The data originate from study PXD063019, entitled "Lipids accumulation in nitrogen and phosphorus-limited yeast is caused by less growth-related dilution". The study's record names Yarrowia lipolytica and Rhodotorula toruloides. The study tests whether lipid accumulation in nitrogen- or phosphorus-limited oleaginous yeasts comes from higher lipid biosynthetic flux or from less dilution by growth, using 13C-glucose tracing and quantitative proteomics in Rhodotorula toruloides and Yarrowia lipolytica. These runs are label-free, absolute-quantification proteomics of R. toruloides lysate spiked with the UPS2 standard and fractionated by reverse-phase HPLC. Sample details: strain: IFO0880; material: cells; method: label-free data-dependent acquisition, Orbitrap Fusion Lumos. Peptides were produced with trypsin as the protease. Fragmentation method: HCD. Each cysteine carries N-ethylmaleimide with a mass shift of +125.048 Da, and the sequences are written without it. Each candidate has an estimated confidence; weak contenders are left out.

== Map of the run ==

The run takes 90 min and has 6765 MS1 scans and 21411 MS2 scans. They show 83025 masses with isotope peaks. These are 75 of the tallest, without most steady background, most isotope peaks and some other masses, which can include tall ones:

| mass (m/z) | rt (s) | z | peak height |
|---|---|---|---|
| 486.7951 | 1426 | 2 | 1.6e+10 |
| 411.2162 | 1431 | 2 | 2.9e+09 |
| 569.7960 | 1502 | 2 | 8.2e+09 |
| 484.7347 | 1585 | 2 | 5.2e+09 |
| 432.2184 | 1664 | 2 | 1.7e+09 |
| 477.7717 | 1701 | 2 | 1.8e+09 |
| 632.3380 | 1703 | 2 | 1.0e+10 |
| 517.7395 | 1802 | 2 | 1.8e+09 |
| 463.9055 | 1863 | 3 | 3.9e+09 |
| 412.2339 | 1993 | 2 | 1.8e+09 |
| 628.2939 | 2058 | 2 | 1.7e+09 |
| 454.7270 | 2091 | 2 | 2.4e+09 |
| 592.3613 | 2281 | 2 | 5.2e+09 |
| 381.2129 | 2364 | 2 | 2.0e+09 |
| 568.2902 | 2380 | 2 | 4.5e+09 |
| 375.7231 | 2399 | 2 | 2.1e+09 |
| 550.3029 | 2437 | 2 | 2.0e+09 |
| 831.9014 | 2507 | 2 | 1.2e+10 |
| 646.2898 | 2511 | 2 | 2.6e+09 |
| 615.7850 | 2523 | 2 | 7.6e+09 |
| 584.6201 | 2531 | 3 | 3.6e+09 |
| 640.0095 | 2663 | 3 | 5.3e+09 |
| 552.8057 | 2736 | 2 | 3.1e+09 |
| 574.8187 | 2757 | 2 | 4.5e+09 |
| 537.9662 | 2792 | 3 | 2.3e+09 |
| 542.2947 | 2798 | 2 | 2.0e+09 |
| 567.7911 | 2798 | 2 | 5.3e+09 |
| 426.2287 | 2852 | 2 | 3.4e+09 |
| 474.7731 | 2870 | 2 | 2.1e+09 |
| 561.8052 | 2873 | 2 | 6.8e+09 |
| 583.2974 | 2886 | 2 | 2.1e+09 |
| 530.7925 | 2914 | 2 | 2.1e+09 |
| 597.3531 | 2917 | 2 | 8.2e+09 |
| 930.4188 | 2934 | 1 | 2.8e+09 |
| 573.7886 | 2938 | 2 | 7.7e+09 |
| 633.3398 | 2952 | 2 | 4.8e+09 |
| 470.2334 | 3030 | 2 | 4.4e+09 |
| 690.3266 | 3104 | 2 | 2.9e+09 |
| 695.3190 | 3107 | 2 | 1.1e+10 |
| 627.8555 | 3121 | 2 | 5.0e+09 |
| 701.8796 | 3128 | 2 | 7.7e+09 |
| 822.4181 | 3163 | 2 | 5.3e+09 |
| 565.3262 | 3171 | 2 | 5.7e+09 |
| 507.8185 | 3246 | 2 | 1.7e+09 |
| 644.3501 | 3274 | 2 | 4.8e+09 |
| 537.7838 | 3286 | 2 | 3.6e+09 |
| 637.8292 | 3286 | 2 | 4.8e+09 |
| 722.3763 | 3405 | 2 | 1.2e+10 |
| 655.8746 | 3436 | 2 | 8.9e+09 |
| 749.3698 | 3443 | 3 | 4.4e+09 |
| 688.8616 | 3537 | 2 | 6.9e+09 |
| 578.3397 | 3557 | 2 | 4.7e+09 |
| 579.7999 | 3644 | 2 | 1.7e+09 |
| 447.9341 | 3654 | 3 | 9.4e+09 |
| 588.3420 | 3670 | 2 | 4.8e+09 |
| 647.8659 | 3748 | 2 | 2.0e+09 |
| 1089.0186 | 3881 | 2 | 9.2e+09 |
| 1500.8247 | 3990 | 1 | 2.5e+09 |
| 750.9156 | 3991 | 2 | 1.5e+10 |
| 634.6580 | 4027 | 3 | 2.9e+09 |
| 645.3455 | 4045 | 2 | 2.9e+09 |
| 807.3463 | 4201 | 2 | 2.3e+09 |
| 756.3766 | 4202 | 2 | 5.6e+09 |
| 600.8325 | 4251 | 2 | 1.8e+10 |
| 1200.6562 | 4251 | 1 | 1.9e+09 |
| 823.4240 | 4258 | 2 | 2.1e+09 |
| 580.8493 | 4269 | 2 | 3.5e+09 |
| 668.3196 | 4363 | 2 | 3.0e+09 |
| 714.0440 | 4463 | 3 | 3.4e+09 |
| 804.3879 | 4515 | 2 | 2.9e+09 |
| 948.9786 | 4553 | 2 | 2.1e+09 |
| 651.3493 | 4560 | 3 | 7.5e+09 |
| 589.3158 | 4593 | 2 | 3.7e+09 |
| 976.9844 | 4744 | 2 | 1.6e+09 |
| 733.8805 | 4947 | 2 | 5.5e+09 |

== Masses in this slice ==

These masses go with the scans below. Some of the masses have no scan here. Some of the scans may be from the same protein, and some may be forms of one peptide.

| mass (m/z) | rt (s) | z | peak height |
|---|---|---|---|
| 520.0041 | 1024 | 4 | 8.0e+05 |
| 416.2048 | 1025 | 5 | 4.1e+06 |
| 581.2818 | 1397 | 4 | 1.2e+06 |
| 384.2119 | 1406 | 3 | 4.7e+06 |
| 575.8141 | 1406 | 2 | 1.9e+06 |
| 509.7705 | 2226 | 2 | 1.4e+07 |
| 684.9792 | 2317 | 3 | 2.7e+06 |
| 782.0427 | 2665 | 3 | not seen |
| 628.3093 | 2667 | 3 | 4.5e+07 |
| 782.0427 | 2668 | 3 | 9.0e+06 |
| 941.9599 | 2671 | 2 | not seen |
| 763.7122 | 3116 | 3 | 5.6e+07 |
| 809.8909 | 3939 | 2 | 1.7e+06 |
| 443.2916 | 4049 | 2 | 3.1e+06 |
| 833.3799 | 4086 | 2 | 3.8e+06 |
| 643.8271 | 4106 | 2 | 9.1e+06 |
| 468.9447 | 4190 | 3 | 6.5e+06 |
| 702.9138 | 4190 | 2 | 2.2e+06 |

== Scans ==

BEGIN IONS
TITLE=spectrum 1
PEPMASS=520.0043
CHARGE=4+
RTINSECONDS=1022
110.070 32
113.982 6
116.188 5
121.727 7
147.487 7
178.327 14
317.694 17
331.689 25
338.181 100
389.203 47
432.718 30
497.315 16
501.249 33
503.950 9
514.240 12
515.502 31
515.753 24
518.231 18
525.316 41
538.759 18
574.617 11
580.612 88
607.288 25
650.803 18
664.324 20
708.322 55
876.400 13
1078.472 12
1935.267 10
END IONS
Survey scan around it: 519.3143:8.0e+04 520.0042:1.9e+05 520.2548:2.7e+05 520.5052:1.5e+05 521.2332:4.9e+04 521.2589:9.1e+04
Annotated peaks: 338.181 y2 +YR | 501.249 y8++ | 607.288 y10++ +PD | 650.803 y11++ +S | 708.322 y12++ +D | 518.231 y13+++ +H | 525.316 b5 | 331.689 b6++ +H | 389.203 b7++ +D | 432.718 b8++ +S | 538.759 b10++ +PD | 580.612 b16+++ | 497.315 a5 | 515.502 parent-H2O++++ | 515.753 parent-NH3++++ | 110.070 H immonium
Match: RPLSAHDSPDAHRSPDYR
Certainty: fairly high, 90%

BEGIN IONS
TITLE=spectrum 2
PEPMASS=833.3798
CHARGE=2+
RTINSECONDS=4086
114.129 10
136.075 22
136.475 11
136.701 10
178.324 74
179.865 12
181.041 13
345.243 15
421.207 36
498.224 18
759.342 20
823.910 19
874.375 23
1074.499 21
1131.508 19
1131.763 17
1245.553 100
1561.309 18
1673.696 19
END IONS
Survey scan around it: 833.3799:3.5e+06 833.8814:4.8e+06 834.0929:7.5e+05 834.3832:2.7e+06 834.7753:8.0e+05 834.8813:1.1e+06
Annotated peaks: 421.207 y4 | 759.342 b5 | 874.375 b6 +D | 1074.499 b8 +SL | 1131.508 b9 +G | 1245.553 b10 +N | 136.075 Y immonium
Match: RFEYYDSLGNPSAF
Certainty: fairly high, 90%

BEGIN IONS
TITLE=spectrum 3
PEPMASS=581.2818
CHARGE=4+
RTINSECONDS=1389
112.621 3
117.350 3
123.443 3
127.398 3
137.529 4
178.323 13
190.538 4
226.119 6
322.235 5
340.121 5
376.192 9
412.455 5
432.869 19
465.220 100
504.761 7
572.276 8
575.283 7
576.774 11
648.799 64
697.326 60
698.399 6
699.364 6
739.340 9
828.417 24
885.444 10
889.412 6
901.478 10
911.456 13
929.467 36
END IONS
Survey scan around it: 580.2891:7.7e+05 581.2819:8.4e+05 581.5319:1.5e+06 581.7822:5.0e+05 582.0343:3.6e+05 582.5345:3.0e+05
Annotated peaks: 376.192 y4 | 739.340 y7 +PHE | 648.799 y14++ | 432.869 y14+++ | 697.326 y15++ +P | 465.220 y15+++ | 828.417 b8 | 929.467 b9 +T | 911.456 b9-H2O | 504.761 b10-H2O++ | 901.478 a9 | 576.774 parent-H2O++++ | 226.119 PGA internal
Match: LRTPSSGETPPGAASSSPHEGGSR
Certainty: low, 60%

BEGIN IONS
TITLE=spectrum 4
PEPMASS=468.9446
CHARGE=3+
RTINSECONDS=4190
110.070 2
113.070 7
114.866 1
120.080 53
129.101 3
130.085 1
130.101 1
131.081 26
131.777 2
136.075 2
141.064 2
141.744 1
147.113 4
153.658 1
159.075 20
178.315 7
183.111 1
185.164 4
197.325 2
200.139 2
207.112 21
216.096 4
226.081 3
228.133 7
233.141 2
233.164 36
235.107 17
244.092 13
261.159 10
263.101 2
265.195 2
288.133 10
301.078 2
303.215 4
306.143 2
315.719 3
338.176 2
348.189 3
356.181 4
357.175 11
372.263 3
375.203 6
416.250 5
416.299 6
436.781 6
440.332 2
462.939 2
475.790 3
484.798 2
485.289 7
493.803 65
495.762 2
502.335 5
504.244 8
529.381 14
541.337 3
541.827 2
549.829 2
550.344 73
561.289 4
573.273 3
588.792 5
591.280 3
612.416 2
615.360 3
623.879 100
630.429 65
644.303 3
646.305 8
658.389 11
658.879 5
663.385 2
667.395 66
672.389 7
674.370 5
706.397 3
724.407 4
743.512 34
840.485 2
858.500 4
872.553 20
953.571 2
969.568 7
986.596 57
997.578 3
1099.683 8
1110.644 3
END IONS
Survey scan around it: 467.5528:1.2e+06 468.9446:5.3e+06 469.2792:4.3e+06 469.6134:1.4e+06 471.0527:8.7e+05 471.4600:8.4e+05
Annotated peaks: 147.113 y1 +K | 303.215 y2 +R | 416.299 y3 +L | 529.381 y4 +L | 265.195 y4++ | 630.429 y5 +T | 315.719 y5++ | 743.512 y6 +I | 372.263 y6++ | 872.553 y7 +E | 436.781 y7++ | 986.596 y8 +N | 493.803 y8++ | 1099.683 y9 +I | 550.344 y9++ | 623.879 y10++ +F | 667.395 y11++ +S | 159.075 b2 +AS | 306.143 b3 +F | 129.101 y1-H2O | 130.085 y1-NH3 | 200.139 y3-NH3++ | 612.416 y5-H2O | 969.568 y8-NH3 | 484.798 y8-H2O++ | 485.289 y8-NH3++ | 541.337 y9-H2O++ | 541.827 y9-NH3++ | 615.360 y10-NH3++ | 658.389 y11-H2O++ | 658.879 y11-NH3++ | 141.064 b2-H2O | 288.133 b3-H2O | 644.303 b6-H2O | 131.081 a2 | 462.939 parent-H2O+++ | 207.112 SF-CO internal | 216.096 NE-CO internal | 226.081 NE-H2O internal | 228.133 IN internal | 233.164 FI-CO internal | 235.107 SF internal | 244.092 NE internal | 261.159 FI internal | 348.189 SFI internal | 357.175 INE internal | 375.203 FIN internal | 504.244 FINE internal | 120.080 F immonium
Match: ASFINEITLLRK
Certainty: high, 99%

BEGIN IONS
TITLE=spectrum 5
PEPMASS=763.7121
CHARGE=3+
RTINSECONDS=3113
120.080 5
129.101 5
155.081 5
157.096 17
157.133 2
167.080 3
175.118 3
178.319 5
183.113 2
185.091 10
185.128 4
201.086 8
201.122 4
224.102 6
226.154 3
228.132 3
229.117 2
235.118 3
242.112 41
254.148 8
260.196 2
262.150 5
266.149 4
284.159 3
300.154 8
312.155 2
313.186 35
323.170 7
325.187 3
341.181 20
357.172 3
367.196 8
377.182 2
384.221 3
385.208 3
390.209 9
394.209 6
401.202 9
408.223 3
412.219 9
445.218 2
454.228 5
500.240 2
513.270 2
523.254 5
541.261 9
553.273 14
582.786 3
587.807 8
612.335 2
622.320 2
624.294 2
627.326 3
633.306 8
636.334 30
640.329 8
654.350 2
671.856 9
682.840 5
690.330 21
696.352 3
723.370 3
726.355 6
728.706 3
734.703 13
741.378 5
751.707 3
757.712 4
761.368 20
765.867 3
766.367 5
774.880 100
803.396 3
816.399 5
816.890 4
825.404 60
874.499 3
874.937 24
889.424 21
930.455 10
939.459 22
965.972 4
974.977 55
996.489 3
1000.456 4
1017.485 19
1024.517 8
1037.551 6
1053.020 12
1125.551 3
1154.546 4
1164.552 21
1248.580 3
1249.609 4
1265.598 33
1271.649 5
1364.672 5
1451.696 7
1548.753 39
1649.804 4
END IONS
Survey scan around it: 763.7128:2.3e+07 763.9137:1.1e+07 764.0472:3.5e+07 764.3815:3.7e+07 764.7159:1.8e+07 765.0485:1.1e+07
Annotated peaks: 175.118 y1 +R | 262.150 y2 +S | 390.209 y3 +Q | 553.273 y4 +Y | 690.330 y5 +H | 761.368 y6 +A | 889.424 y7 +Q | 445.218 y7++ | 1017.485 y8 +Q | 1164.552 y9 +F | 582.786 y9++ | 1265.598 y10 +T | 633.306 y10++ | 1364.672 y11 +V | 682.840 y11++ | 1451.696 y12 +S | 726.355 y12++ | 1548.753 y13 +P | 774.880 y13++ | 1649.804 y14 +T | 825.404 y14++ | 874.937 y15++ +V | 939.459 y16++ +E | 974.977 y17++ +A | 1053.020 y19++ +GV | 734.703 y20+++ +P | 185.091 b2 +SP | 242.112 b3 +G | 341.181 b4 +V | 412.219 b5 +A | 541.261 b6 +E | 640.329 b7 +V | 741.378 b8 +T | 1000.456 y8-NH3 | 500.240 y8-H2O++ | 1248.580 y10-NH3 | 624.294 y10-H2O++ | 765.867 y13-H2O++ | 766.367 y13-NH3++ | 816.399 y14-H2O++ | 816.890 y14-NH3++ | 930.455 y16-H2O++ | 965.972 y17-H2O++ | 167.080 b2-H2O | 224.102 b3-H2O | 323.170 b4-H2O | 394.209 b5-H2O | 523.254 b6-H2O | 622.320 b7-H2O | 723.370 b8-H2O | 157.096 a2 | 313.186 a4 | 384.221 a5 | 612.335 a7 | 757.712 parent-H2O+++ | 155.081 PG internal | 183.113 VT-H2O internal | 201.086 AE internal | 201.122 VT internal | 228.132 GVA internal | 229.117 EV internal | 254.148 PGV internal | 266.149 PSV-H2O internal | 284.159 PSV internal | 300.154 VAE internal | 325.187 PGVA internal | 377.182 TFQ internal | 385.208 VTPS internal | 401.202 AEVT internal | 454.228 PGVAE internal | 120.080 F immonium
Match: SPGVAEVTPSVTFQQAHYQSR
Certainty: high, 99%

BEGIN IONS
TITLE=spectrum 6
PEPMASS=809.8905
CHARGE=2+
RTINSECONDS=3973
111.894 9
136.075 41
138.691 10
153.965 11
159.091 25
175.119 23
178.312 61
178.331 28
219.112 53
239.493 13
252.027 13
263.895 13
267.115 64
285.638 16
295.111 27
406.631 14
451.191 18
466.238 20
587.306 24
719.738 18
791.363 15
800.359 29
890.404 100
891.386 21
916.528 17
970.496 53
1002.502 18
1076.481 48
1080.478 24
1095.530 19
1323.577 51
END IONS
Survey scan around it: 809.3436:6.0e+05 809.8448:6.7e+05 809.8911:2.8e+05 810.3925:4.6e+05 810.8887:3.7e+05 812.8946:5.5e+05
Annotated peaks: no assignments
Match: unassigned

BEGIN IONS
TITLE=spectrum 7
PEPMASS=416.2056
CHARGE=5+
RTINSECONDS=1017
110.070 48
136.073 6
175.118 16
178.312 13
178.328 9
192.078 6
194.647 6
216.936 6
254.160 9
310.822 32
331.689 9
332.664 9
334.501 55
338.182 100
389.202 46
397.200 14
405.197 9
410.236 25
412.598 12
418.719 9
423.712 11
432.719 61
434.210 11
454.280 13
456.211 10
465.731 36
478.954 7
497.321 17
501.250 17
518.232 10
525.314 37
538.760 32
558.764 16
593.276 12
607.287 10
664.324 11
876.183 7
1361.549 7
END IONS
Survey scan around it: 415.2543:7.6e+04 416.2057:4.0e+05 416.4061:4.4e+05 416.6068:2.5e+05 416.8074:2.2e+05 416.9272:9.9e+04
Same neutral mass as scan 1, in a different charge state and at about the same time. Recurring here: scan 1's b6++, b7++, b8++, b10++, y2, y8++, y10++ and y13+++.
Annotated peaks: 175.118 y1 +R | 338.182 y2 +Y | 397.200 y6++ | 465.731 y7++ +H | 310.822 y7+++ | 501.250 y8++ +A | 334.501 y8+++ | 558.764 y9++ +D | 607.287 y10++ +P | 405.197 y10+++ | 434.210 y11+++ +S | 518.232 y13+++ +HD | 254.160 b2 +RP | 454.280 b4 +LS | 525.314 b5 +A | 331.689 b6++ +H | 389.202 b7++ +D | 432.719 b8++ +S | 538.760 b10++ +PD | 423.712 b8-H2O++ | 497.321 a5 | 412.598 parent-H2O^5 | 110.070 H immonium | 136.073 Y immonium
Match: RPLSAHDSPDAHRSPDYR
Certainty: high, 99%

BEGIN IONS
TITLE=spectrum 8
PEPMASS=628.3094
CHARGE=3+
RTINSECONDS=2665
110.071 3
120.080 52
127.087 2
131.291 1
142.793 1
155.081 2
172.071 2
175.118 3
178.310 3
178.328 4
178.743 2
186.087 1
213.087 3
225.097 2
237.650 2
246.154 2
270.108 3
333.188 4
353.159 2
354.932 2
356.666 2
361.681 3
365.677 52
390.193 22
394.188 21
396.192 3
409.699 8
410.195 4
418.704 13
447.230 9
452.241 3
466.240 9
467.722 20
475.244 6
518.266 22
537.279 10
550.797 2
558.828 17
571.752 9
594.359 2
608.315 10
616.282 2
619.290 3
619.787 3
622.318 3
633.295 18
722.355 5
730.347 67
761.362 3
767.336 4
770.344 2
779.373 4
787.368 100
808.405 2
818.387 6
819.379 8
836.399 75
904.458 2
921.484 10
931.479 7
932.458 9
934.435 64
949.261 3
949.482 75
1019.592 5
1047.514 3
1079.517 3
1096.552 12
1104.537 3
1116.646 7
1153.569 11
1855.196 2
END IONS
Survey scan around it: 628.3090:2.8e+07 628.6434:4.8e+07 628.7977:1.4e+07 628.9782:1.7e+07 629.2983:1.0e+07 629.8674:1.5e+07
Annotated peaks: 175.118 y1 +R | 246.154 y2 +A | 333.188 y3 +S | 447.230 y4 +N | 518.266 y5 +A | 633.295 y6 +D | 730.347 y7 +P | 365.677 y7++ | 787.368 y8 +G | 394.188 y8++ | 934.435 y9 +F | 467.722 y9++ | 1047.514 y10 +L | 1104.537 y11 +G | 225.097 b2 +HS | 353.159 b3 +Q | 466.240 b4 +L | 537.279 b5 +A | 608.315 b6 +A | 722.355 b7 +N | 361.681 b7++ | 779.373 b8 +G | 390.193 b8++ | 836.399 b9 +G | 418.704 b9++ | 949.482 b10 +L | 475.244 b10++ | 1096.552 b11 +F | 1153.569 b12 +G | 819.379 b17++ | 770.344 y8-NH3 | 761.362 b8-H2O | 818.387 b9-H2O | 409.699 b9-H2O++ | 410.195 b9-NH3++ | 931.479 b10-H2O | 932.458 b10-NH3 | 1079.517 b11-NH3 | 808.405 a9 | 921.484 a10 | 127.087 GP-CO internal | 155.081 GP internal | 172.071 NG internal | 186.087 AN internal | 213.087 PD internal | 270.108 GPD internal | 110.071 H immonium | 120.080 F immonium
Match: HSQLAANGGLFGPDANSAR
Certainty: high, 99%

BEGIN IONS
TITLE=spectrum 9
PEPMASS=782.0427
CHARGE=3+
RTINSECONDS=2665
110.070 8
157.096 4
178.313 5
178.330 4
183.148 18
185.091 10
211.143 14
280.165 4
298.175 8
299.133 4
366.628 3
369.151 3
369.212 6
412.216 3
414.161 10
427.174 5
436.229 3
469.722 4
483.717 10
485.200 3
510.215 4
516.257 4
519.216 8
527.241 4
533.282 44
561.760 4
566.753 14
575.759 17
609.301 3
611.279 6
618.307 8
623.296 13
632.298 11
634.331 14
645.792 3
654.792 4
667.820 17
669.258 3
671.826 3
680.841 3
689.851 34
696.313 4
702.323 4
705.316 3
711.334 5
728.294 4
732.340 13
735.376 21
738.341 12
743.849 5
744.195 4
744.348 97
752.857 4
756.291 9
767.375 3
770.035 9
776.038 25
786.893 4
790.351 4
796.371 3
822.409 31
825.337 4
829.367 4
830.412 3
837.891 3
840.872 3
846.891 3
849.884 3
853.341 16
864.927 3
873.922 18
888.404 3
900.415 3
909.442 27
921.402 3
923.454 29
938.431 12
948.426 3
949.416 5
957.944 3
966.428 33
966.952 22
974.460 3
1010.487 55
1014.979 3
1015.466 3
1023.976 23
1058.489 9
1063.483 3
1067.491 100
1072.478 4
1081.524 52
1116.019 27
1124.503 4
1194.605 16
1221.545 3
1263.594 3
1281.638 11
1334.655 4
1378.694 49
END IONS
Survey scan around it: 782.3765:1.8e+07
Annotated peaks: 436.229 y4 | 533.282 y5 +P | 634.331 y6 +T | 735.376 y7 +T | 822.409 y8 +S | 923.454 y9 +T | 1010.487 y10 +S | 1081.524 y11 +A | 1194.605 y12 +L | 1281.638 y13 +S | 1378.694 y14 +P | 689.851 y14++ | 786.893 y16++ +GH | 830.412 y17++ +S | 873.922 y18++ +S | 909.442 y19++ +A | 966.952 y20++ +D | 1023.976 y21++ +N | 1067.491 y22++ +S | 1116.019 y23++ +P | 744.348 y23+++ | 211.143 b2 +LP | 298.175 b3 +S | 412.216 b4 +N | 527.241 b5 +D | 829.367 b9 | 966.428 b10 +H | 483.717 b10++ | 1063.483 b11 +P | 575.759 b12++ +S | 1263.594 b13 +L | 632.298 b13++ | 667.820 b14++ +A | 711.334 b15++ +S | 516.257 y5-NH3 | 680.841 y14-H2O++ | 957.944 y20-H2O++ | 1014.979 y21-H2O++ | 1015.466 y21-NH3++ | 1058.489 y22-H2O++ | 280.165 b3-H2O | 510.215 b5-NH3 | 566.753 b12-H2O++ | 623.296 b13-H2O++ | 702.323 b15-H2O++ | 752.857 b16-H2O++ | 796.371 b17-H2O++ | 846.891 b18-H2O++ | 974.460 b21-H2O++ | 183.148 a2 | 938.431 a10 | 776.038 parent-H2O+++ | 157.096 PS-CO internal | 185.091 PS internal | 299.133 PSN internal | 369.151 SSGH internal | 369.212 PSLA internal | 414.161 PSND internal | 485.200 PSNDA internal | 110.070 H immonium
Match: LPSNDASSGHPSLASTSTTPGFGR
Certainty: high, 99%

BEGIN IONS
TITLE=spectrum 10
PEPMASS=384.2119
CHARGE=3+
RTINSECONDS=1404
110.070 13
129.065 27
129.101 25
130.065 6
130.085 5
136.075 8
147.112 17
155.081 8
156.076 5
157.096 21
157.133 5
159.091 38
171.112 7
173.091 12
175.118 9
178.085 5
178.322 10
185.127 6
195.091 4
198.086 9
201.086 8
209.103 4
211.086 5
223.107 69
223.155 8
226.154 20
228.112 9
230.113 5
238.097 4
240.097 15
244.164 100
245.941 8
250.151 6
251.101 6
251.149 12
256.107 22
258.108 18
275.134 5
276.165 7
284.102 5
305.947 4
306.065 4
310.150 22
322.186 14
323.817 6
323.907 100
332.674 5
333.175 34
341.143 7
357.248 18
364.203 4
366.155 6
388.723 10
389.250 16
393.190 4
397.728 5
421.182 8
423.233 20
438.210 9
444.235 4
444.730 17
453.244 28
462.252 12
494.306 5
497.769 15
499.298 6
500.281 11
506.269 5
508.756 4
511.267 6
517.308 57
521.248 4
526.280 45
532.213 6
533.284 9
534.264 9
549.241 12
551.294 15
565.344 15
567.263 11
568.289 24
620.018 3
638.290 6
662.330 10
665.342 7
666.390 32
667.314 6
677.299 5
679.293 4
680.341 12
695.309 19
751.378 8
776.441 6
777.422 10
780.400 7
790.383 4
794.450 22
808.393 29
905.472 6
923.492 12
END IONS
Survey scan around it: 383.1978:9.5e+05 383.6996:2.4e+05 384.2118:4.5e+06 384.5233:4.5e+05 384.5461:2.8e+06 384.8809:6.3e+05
Annotated peaks: 147.112 y1 +K | 244.164 y2 +P | 357.248 y3 +I | 494.306 y4 +H | 565.344 y5 +A | 666.390 y6 +T | 794.450 y7 +Q | 397.728 y7++ | 923.492 y8 +E | 462.252 y8++ | 497.769 y9++ +A | 526.280 y10++ +G | 157.096 b2 +VG | 130.085 y1-NH3 | 226.154 y2-H2O | 776.441 y7-H2O | 777.422 y7-NH3 | 388.723 y7-H2O++ | 905.472 y8-H2O | 453.244 y8-H2O++ | 129.101 a2 | 240.097 GAE-H2O internal | 258.108 GAE internal | 310.150 TAH internal | 322.186 AHI internal | 423.233 TAHI internal | 438.210 QTAH internal | 110.070 H immonium
Match: VGAEQTAHIPK
Certainty: high, 99%

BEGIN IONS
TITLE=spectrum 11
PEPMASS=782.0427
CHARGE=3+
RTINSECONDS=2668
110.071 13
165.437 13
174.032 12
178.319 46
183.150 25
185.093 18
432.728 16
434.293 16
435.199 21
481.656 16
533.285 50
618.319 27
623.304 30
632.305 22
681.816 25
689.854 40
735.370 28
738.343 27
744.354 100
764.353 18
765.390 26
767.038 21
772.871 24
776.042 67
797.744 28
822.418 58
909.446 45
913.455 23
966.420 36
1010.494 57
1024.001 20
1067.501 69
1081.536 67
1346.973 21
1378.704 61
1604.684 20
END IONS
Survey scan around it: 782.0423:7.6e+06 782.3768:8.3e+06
The same precursor as scan 9 and at about the same time. Recurring here: that scan's y8, y10, y11, y14, y14++, y19++, y22++ and y23+++.
Annotated peaks: 533.285 y5 | 822.418 y8 +STT | 1010.494 y10 +ST | 1081.536 y11 +A | 1378.704 y14 +PSL | 689.854 y14++ | 909.446 y19++ | 1067.501 y22++ +SND | 744.354 y23+++ +P | 632.305 b13++ | 623.304 b13-H2O++ | 183.150 a2 | 776.042 parent-H2O+++ | 185.093 PS internal | 110.071 H immonium
Match: LPSNDASSGHPSLASTSTTPGFGR
Certainty: fairly high, 90%

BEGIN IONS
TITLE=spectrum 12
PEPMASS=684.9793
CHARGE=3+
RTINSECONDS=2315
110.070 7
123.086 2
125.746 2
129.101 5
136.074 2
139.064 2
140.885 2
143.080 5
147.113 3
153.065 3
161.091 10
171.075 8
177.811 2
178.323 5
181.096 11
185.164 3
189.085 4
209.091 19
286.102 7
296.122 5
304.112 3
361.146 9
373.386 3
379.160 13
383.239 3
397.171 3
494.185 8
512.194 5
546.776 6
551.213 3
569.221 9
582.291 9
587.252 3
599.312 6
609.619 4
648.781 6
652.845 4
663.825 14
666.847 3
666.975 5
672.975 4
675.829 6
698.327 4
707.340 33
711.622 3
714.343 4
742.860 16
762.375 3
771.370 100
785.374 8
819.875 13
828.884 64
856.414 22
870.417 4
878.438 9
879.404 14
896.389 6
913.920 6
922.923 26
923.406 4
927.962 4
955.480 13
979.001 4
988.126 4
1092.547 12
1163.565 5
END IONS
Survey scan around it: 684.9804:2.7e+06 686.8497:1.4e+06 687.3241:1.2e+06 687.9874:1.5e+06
Annotated peaks: 147.113 y1 +K | 383.239 y3 +HV | 599.312 y5 +SE | 714.343 y6 +D | 785.374 y7 +A | 856.414 y8 +A | 955.480 y9 +V | 1092.547 y10 +H | 546.776 y10++ | 1163.565 y11 +A | 582.291 y11++ | 663.825 y12++ +Y | 707.340 y13++ +S | 742.860 y14++ +A | 771.370 y15++ +G | 828.884 y16++ +D | 879.404 y17++ +T | 922.923 y18++ +S | 209.091 b2 +(pyro)-QP | 296.122 b3 +S | 397.171 b4 +T | 512.194 b5 +D | 569.221 b6 +G | 129.101 y1-H2O | 698.327 y13-H2O++ | 762.375 y15-H2O++ | 819.875 y16-H2O++ | 913.920 y18-H2O++ | 379.160 b4-H2O | 494.185 b5-H2O | 551.213 b6-H2O | 181.096 a2 | 143.080 AA internal | 161.091 ST-CO internal | 171.075 ST-H2O internal | 189.085 ST internal | 286.102 STD-H2O internal | 304.112 STD internal | 110.070 H immonium | 136.074 Y immonium
Match: (pyro)-QPSTDGASYAHVAADSEHVK
Certainty: high, 99%

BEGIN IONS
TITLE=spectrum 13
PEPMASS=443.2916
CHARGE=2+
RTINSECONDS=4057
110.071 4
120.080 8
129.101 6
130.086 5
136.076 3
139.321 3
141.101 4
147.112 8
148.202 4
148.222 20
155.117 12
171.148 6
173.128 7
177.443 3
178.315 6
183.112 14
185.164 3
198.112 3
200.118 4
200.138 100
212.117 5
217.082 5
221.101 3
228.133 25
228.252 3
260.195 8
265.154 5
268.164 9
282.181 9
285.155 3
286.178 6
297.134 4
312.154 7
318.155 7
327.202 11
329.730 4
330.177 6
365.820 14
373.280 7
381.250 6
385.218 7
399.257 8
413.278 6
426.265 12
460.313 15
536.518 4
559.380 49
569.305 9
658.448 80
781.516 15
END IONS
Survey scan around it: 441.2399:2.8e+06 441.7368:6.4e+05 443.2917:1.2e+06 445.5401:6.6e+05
Annotated peaks: 147.112 y1 +K | 260.195 y2 +L | 373.280 y3 +L | 460.313 y4 +S | 559.380 y5 +V | 658.448 y6 +V | 329.730 y6++ | 228.133 b2 +NL | 327.202 b3 +V | 426.265 b4 +V | 129.101 y1-H2O | 130.086 y1-NH3 | 200.138 a2 | 399.257 LVVS internal | 413.278 VSLL internal
Match: NLVVSLLK
Certainty: high, 99%

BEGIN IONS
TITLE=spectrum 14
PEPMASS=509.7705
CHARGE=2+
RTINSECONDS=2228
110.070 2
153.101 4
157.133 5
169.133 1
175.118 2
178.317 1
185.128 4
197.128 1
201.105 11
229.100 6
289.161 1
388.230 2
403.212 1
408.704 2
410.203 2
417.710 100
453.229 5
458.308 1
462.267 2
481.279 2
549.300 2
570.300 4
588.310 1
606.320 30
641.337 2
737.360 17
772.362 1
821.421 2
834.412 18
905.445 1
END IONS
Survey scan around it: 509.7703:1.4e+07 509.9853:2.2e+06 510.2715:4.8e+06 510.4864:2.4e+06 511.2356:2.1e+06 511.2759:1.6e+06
Annotated peaks: 175.118 y1 +R | 462.267 y4 +SLS | 549.300 y5 +S | 606.320 y6 +G | 737.360 y7 +M | 834.412 y8 +P | 417.710 y8++ | 905.445 y9 +A | 453.229 y9++ | 185.128 b2 +LA | 588.310 y6-H2O | 408.704 y8-H2O++ | 157.133 a2 | 201.105 PM-CO internal | 229.100 PM internal
Match: LAPMGSSLSR
Certainty: high, 99%

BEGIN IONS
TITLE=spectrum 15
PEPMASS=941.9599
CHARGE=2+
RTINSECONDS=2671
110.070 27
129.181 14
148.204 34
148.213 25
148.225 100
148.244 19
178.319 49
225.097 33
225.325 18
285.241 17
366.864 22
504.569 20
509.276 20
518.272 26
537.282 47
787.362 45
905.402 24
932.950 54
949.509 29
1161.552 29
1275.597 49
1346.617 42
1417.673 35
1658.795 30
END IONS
Same neutral mass as scan 8, at another charge and at about the same time. Recurring here: that scan's b2, b5, y5 and y8.
Annotated peaks: 518.272 y5 | 787.362 y8 +GPD | 1161.552 y12 | 1275.597 y13 +N | 1346.617 y14 +A | 1417.673 y15 +A | 1658.795 y17 +QL | 225.097 b2 +HS | 537.282 b5 +QLA | 509.276 a5 | 932.950 parent-H2O++ | 110.070 H immonium
Match: HSQLAANGGLFGPDANSAR
Certainty: fairly high, 90%

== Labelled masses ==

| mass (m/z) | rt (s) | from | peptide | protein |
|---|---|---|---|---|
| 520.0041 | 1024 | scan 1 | RPLSAHDSPDAHRSPDYR | BY PROTMAP: gi|647395595|emb|CDR37142.1| RHTO0S02e11188g1_1 [Rhodosporidium toruloides] (A0A0K3C5X3) |
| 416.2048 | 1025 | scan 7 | RPLSAHDSPDAHRSPDYR | BY PROTMAP: gi|647395595|emb|CDR37142.1| RHTO0S02e11188g1_1 [Rhodosporidium toruloides] (A0A0K3C5X3) |
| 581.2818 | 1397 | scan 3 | LRTPSSGETPPGAASSSPHEGGSR (uncertain) | BY PROTMAP: gi|472583313|gb|EMS20956.1| serine/threonine-protein kinase TTK/MPS1 [Rhodosporidium toruloides NP11] gi|647401718|emb|CDR48073.1| RHTO0S16e00672g1_1 [Rhodosporidium toruloides] (A0A0K3CJU9), if the peptide is right |
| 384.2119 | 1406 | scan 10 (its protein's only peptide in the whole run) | VGAEQTAHIPK | Ferritin-like domain-domain containing protein (A0A0K3CJK2) (rests on one peptide) |
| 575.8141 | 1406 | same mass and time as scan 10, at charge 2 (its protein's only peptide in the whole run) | VGAEQTAHIPK | Ferritin-like domain-domain containing protein (A0A0K3CJK2) (rests on one peptide) |
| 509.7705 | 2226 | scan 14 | LAPMGSSLSR | BY PROTMAP: gi|472583313|gb|EMS20956.1| serine/threonine-protein kinase TTK/MPS1 [Rhodosporidium toruloides NP11] gi|647401718|emb|CDR48073.1| RHTO0S16e00672g1_1 [Rhodosporidium toruloides] (A0A0K3CJU9) |
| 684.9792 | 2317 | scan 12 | (pyro)-QPSTDGASYAHVAADSEHVK | Alpha/Beta hydrolase fold (A0A2T0AJC6) |
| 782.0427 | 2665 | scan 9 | LPSNDASSGHPSLASTSTTPGFGR | BY PROTMAP: gi|472583313|gb|EMS20956.1| serine/threonine-protein kinase TTK/MPS1 [Rhodosporidium toruloides NP11] gi|647401718|emb|CDR48073.1| RHTO0S16e00672g1_1 [Rhodosporidium toruloides] (A0A0K3CJU9) |
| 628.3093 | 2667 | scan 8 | HSQLAANGGLFGPDANSAR | BY PROTMAP: gi|647395595|emb|CDR37142.1| RHTO0S02e11188g1_1 [Rhodosporidium toruloides] (A0A0K3C5X3) |
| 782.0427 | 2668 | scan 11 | LPSNDASSGHPSLASTSTTPGFGR | BY PROTMAP: gi|472583313|gb|EMS20956.1| serine/threonine-protein kinase TTK/MPS1 [Rhodosporidium toruloides NP11] gi|647401718|emb|CDR48073.1| RHTO0S16e00672g1_1 [Rhodosporidium toruloides] (A0A0K3CJU9) |
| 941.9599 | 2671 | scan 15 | HSQLAANGGLFGPDANSAR | BY PROTMAP: gi|647395595|emb|CDR37142.1| RHTO0S02e11188g1_1 [Rhodosporidium toruloides] (A0A0K3C5X3) |
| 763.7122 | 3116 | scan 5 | SPGVAEVTPSVTFQQAHYQSR | BY PROTMAP: gi|472583313|gb|EMS20956.1| serine/threonine-protein kinase TTK/MPS1 [Rhodosporidium toruloides NP11] gi|647401718|emb|CDR48073.1| RHTO0S16e00672g1_1 [Rhodosporidium toruloides] (A0A0K3CJU9) |
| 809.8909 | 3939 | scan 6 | no label | - |
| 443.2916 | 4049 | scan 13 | NLVVSLLK | Alpha/Beta hydrolase fold (A0A2T0AJC6) |
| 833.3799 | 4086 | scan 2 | RFEYYDSLGNPSAF | BY PROTMAP: gi|647395595|emb|CDR37142.1| RHTO0S02e11188g1_1 [Rhodosporidium toruloides] (A0A0K3C5X3) |
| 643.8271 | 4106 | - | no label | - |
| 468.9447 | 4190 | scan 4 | ASFINEITLLRK | BY PROTMAP: gi|472583313|gb|EMS20956.1| serine/threonine-protein kinase TTK/MPS1 [Rhodosporidium toruloides NP11] gi|647401718|emb|CDR48073.1| RHTO0S16e00672g1_1 [Rhodosporidium toruloides] (A0A0K3CJU9) |
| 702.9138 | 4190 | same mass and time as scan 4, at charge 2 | ASFINEITLLRK | BY PROTMAP: gi|472583313|gb|EMS20956.1| serine/threonine-protein kinase TTK/MPS1 [Rhodosporidium toruloides NP11] gi|647401718|emb|CDR48073.1| RHTO0S16e00672g1_1 [Rhodosporidium toruloides] (A0A0K3CJU9) |

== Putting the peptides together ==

- Scans 1, 2, 7, 8 and 15: 3 peptides of BY PROTMAP: gi|647395595|emb|CDR37142.1| RHTO0S02e11188g1_1 [Rhodosporidium toruloides] (FGENESH: predicted gene_1.99, A0A0K3C5X3). These scans cover residues 6-23, 170-188 and 553-566 of its 658 residues.
- Scans 4, 5, 9, 11 and 14: 4 peptides of BY PROTMAP: gi|472583313|gb|EMS20956.1| serine/threonine-protein kinase TTK/MPS1 [Rhodosporidium toruloides NP11] gi|647401718|emb|CDR48073.1| RHTO0S16e00672g1_1 [Rhodosporidium toruloides] (FGENESH: predicted gene_9.134, A0A0K3CJU9). These scans cover residues 230-253, 541-550, 819-839 and 924-935 of its 1235 residues. Scan 3 may belong here too.
- Scans 12 and 13: 2 peptides of Alpha/Beta hydrolase fold (AAT19DRAFT_9181, A0A2T0AJC6). These scans cover residues 459-466 and 578-597 of its 724 residues.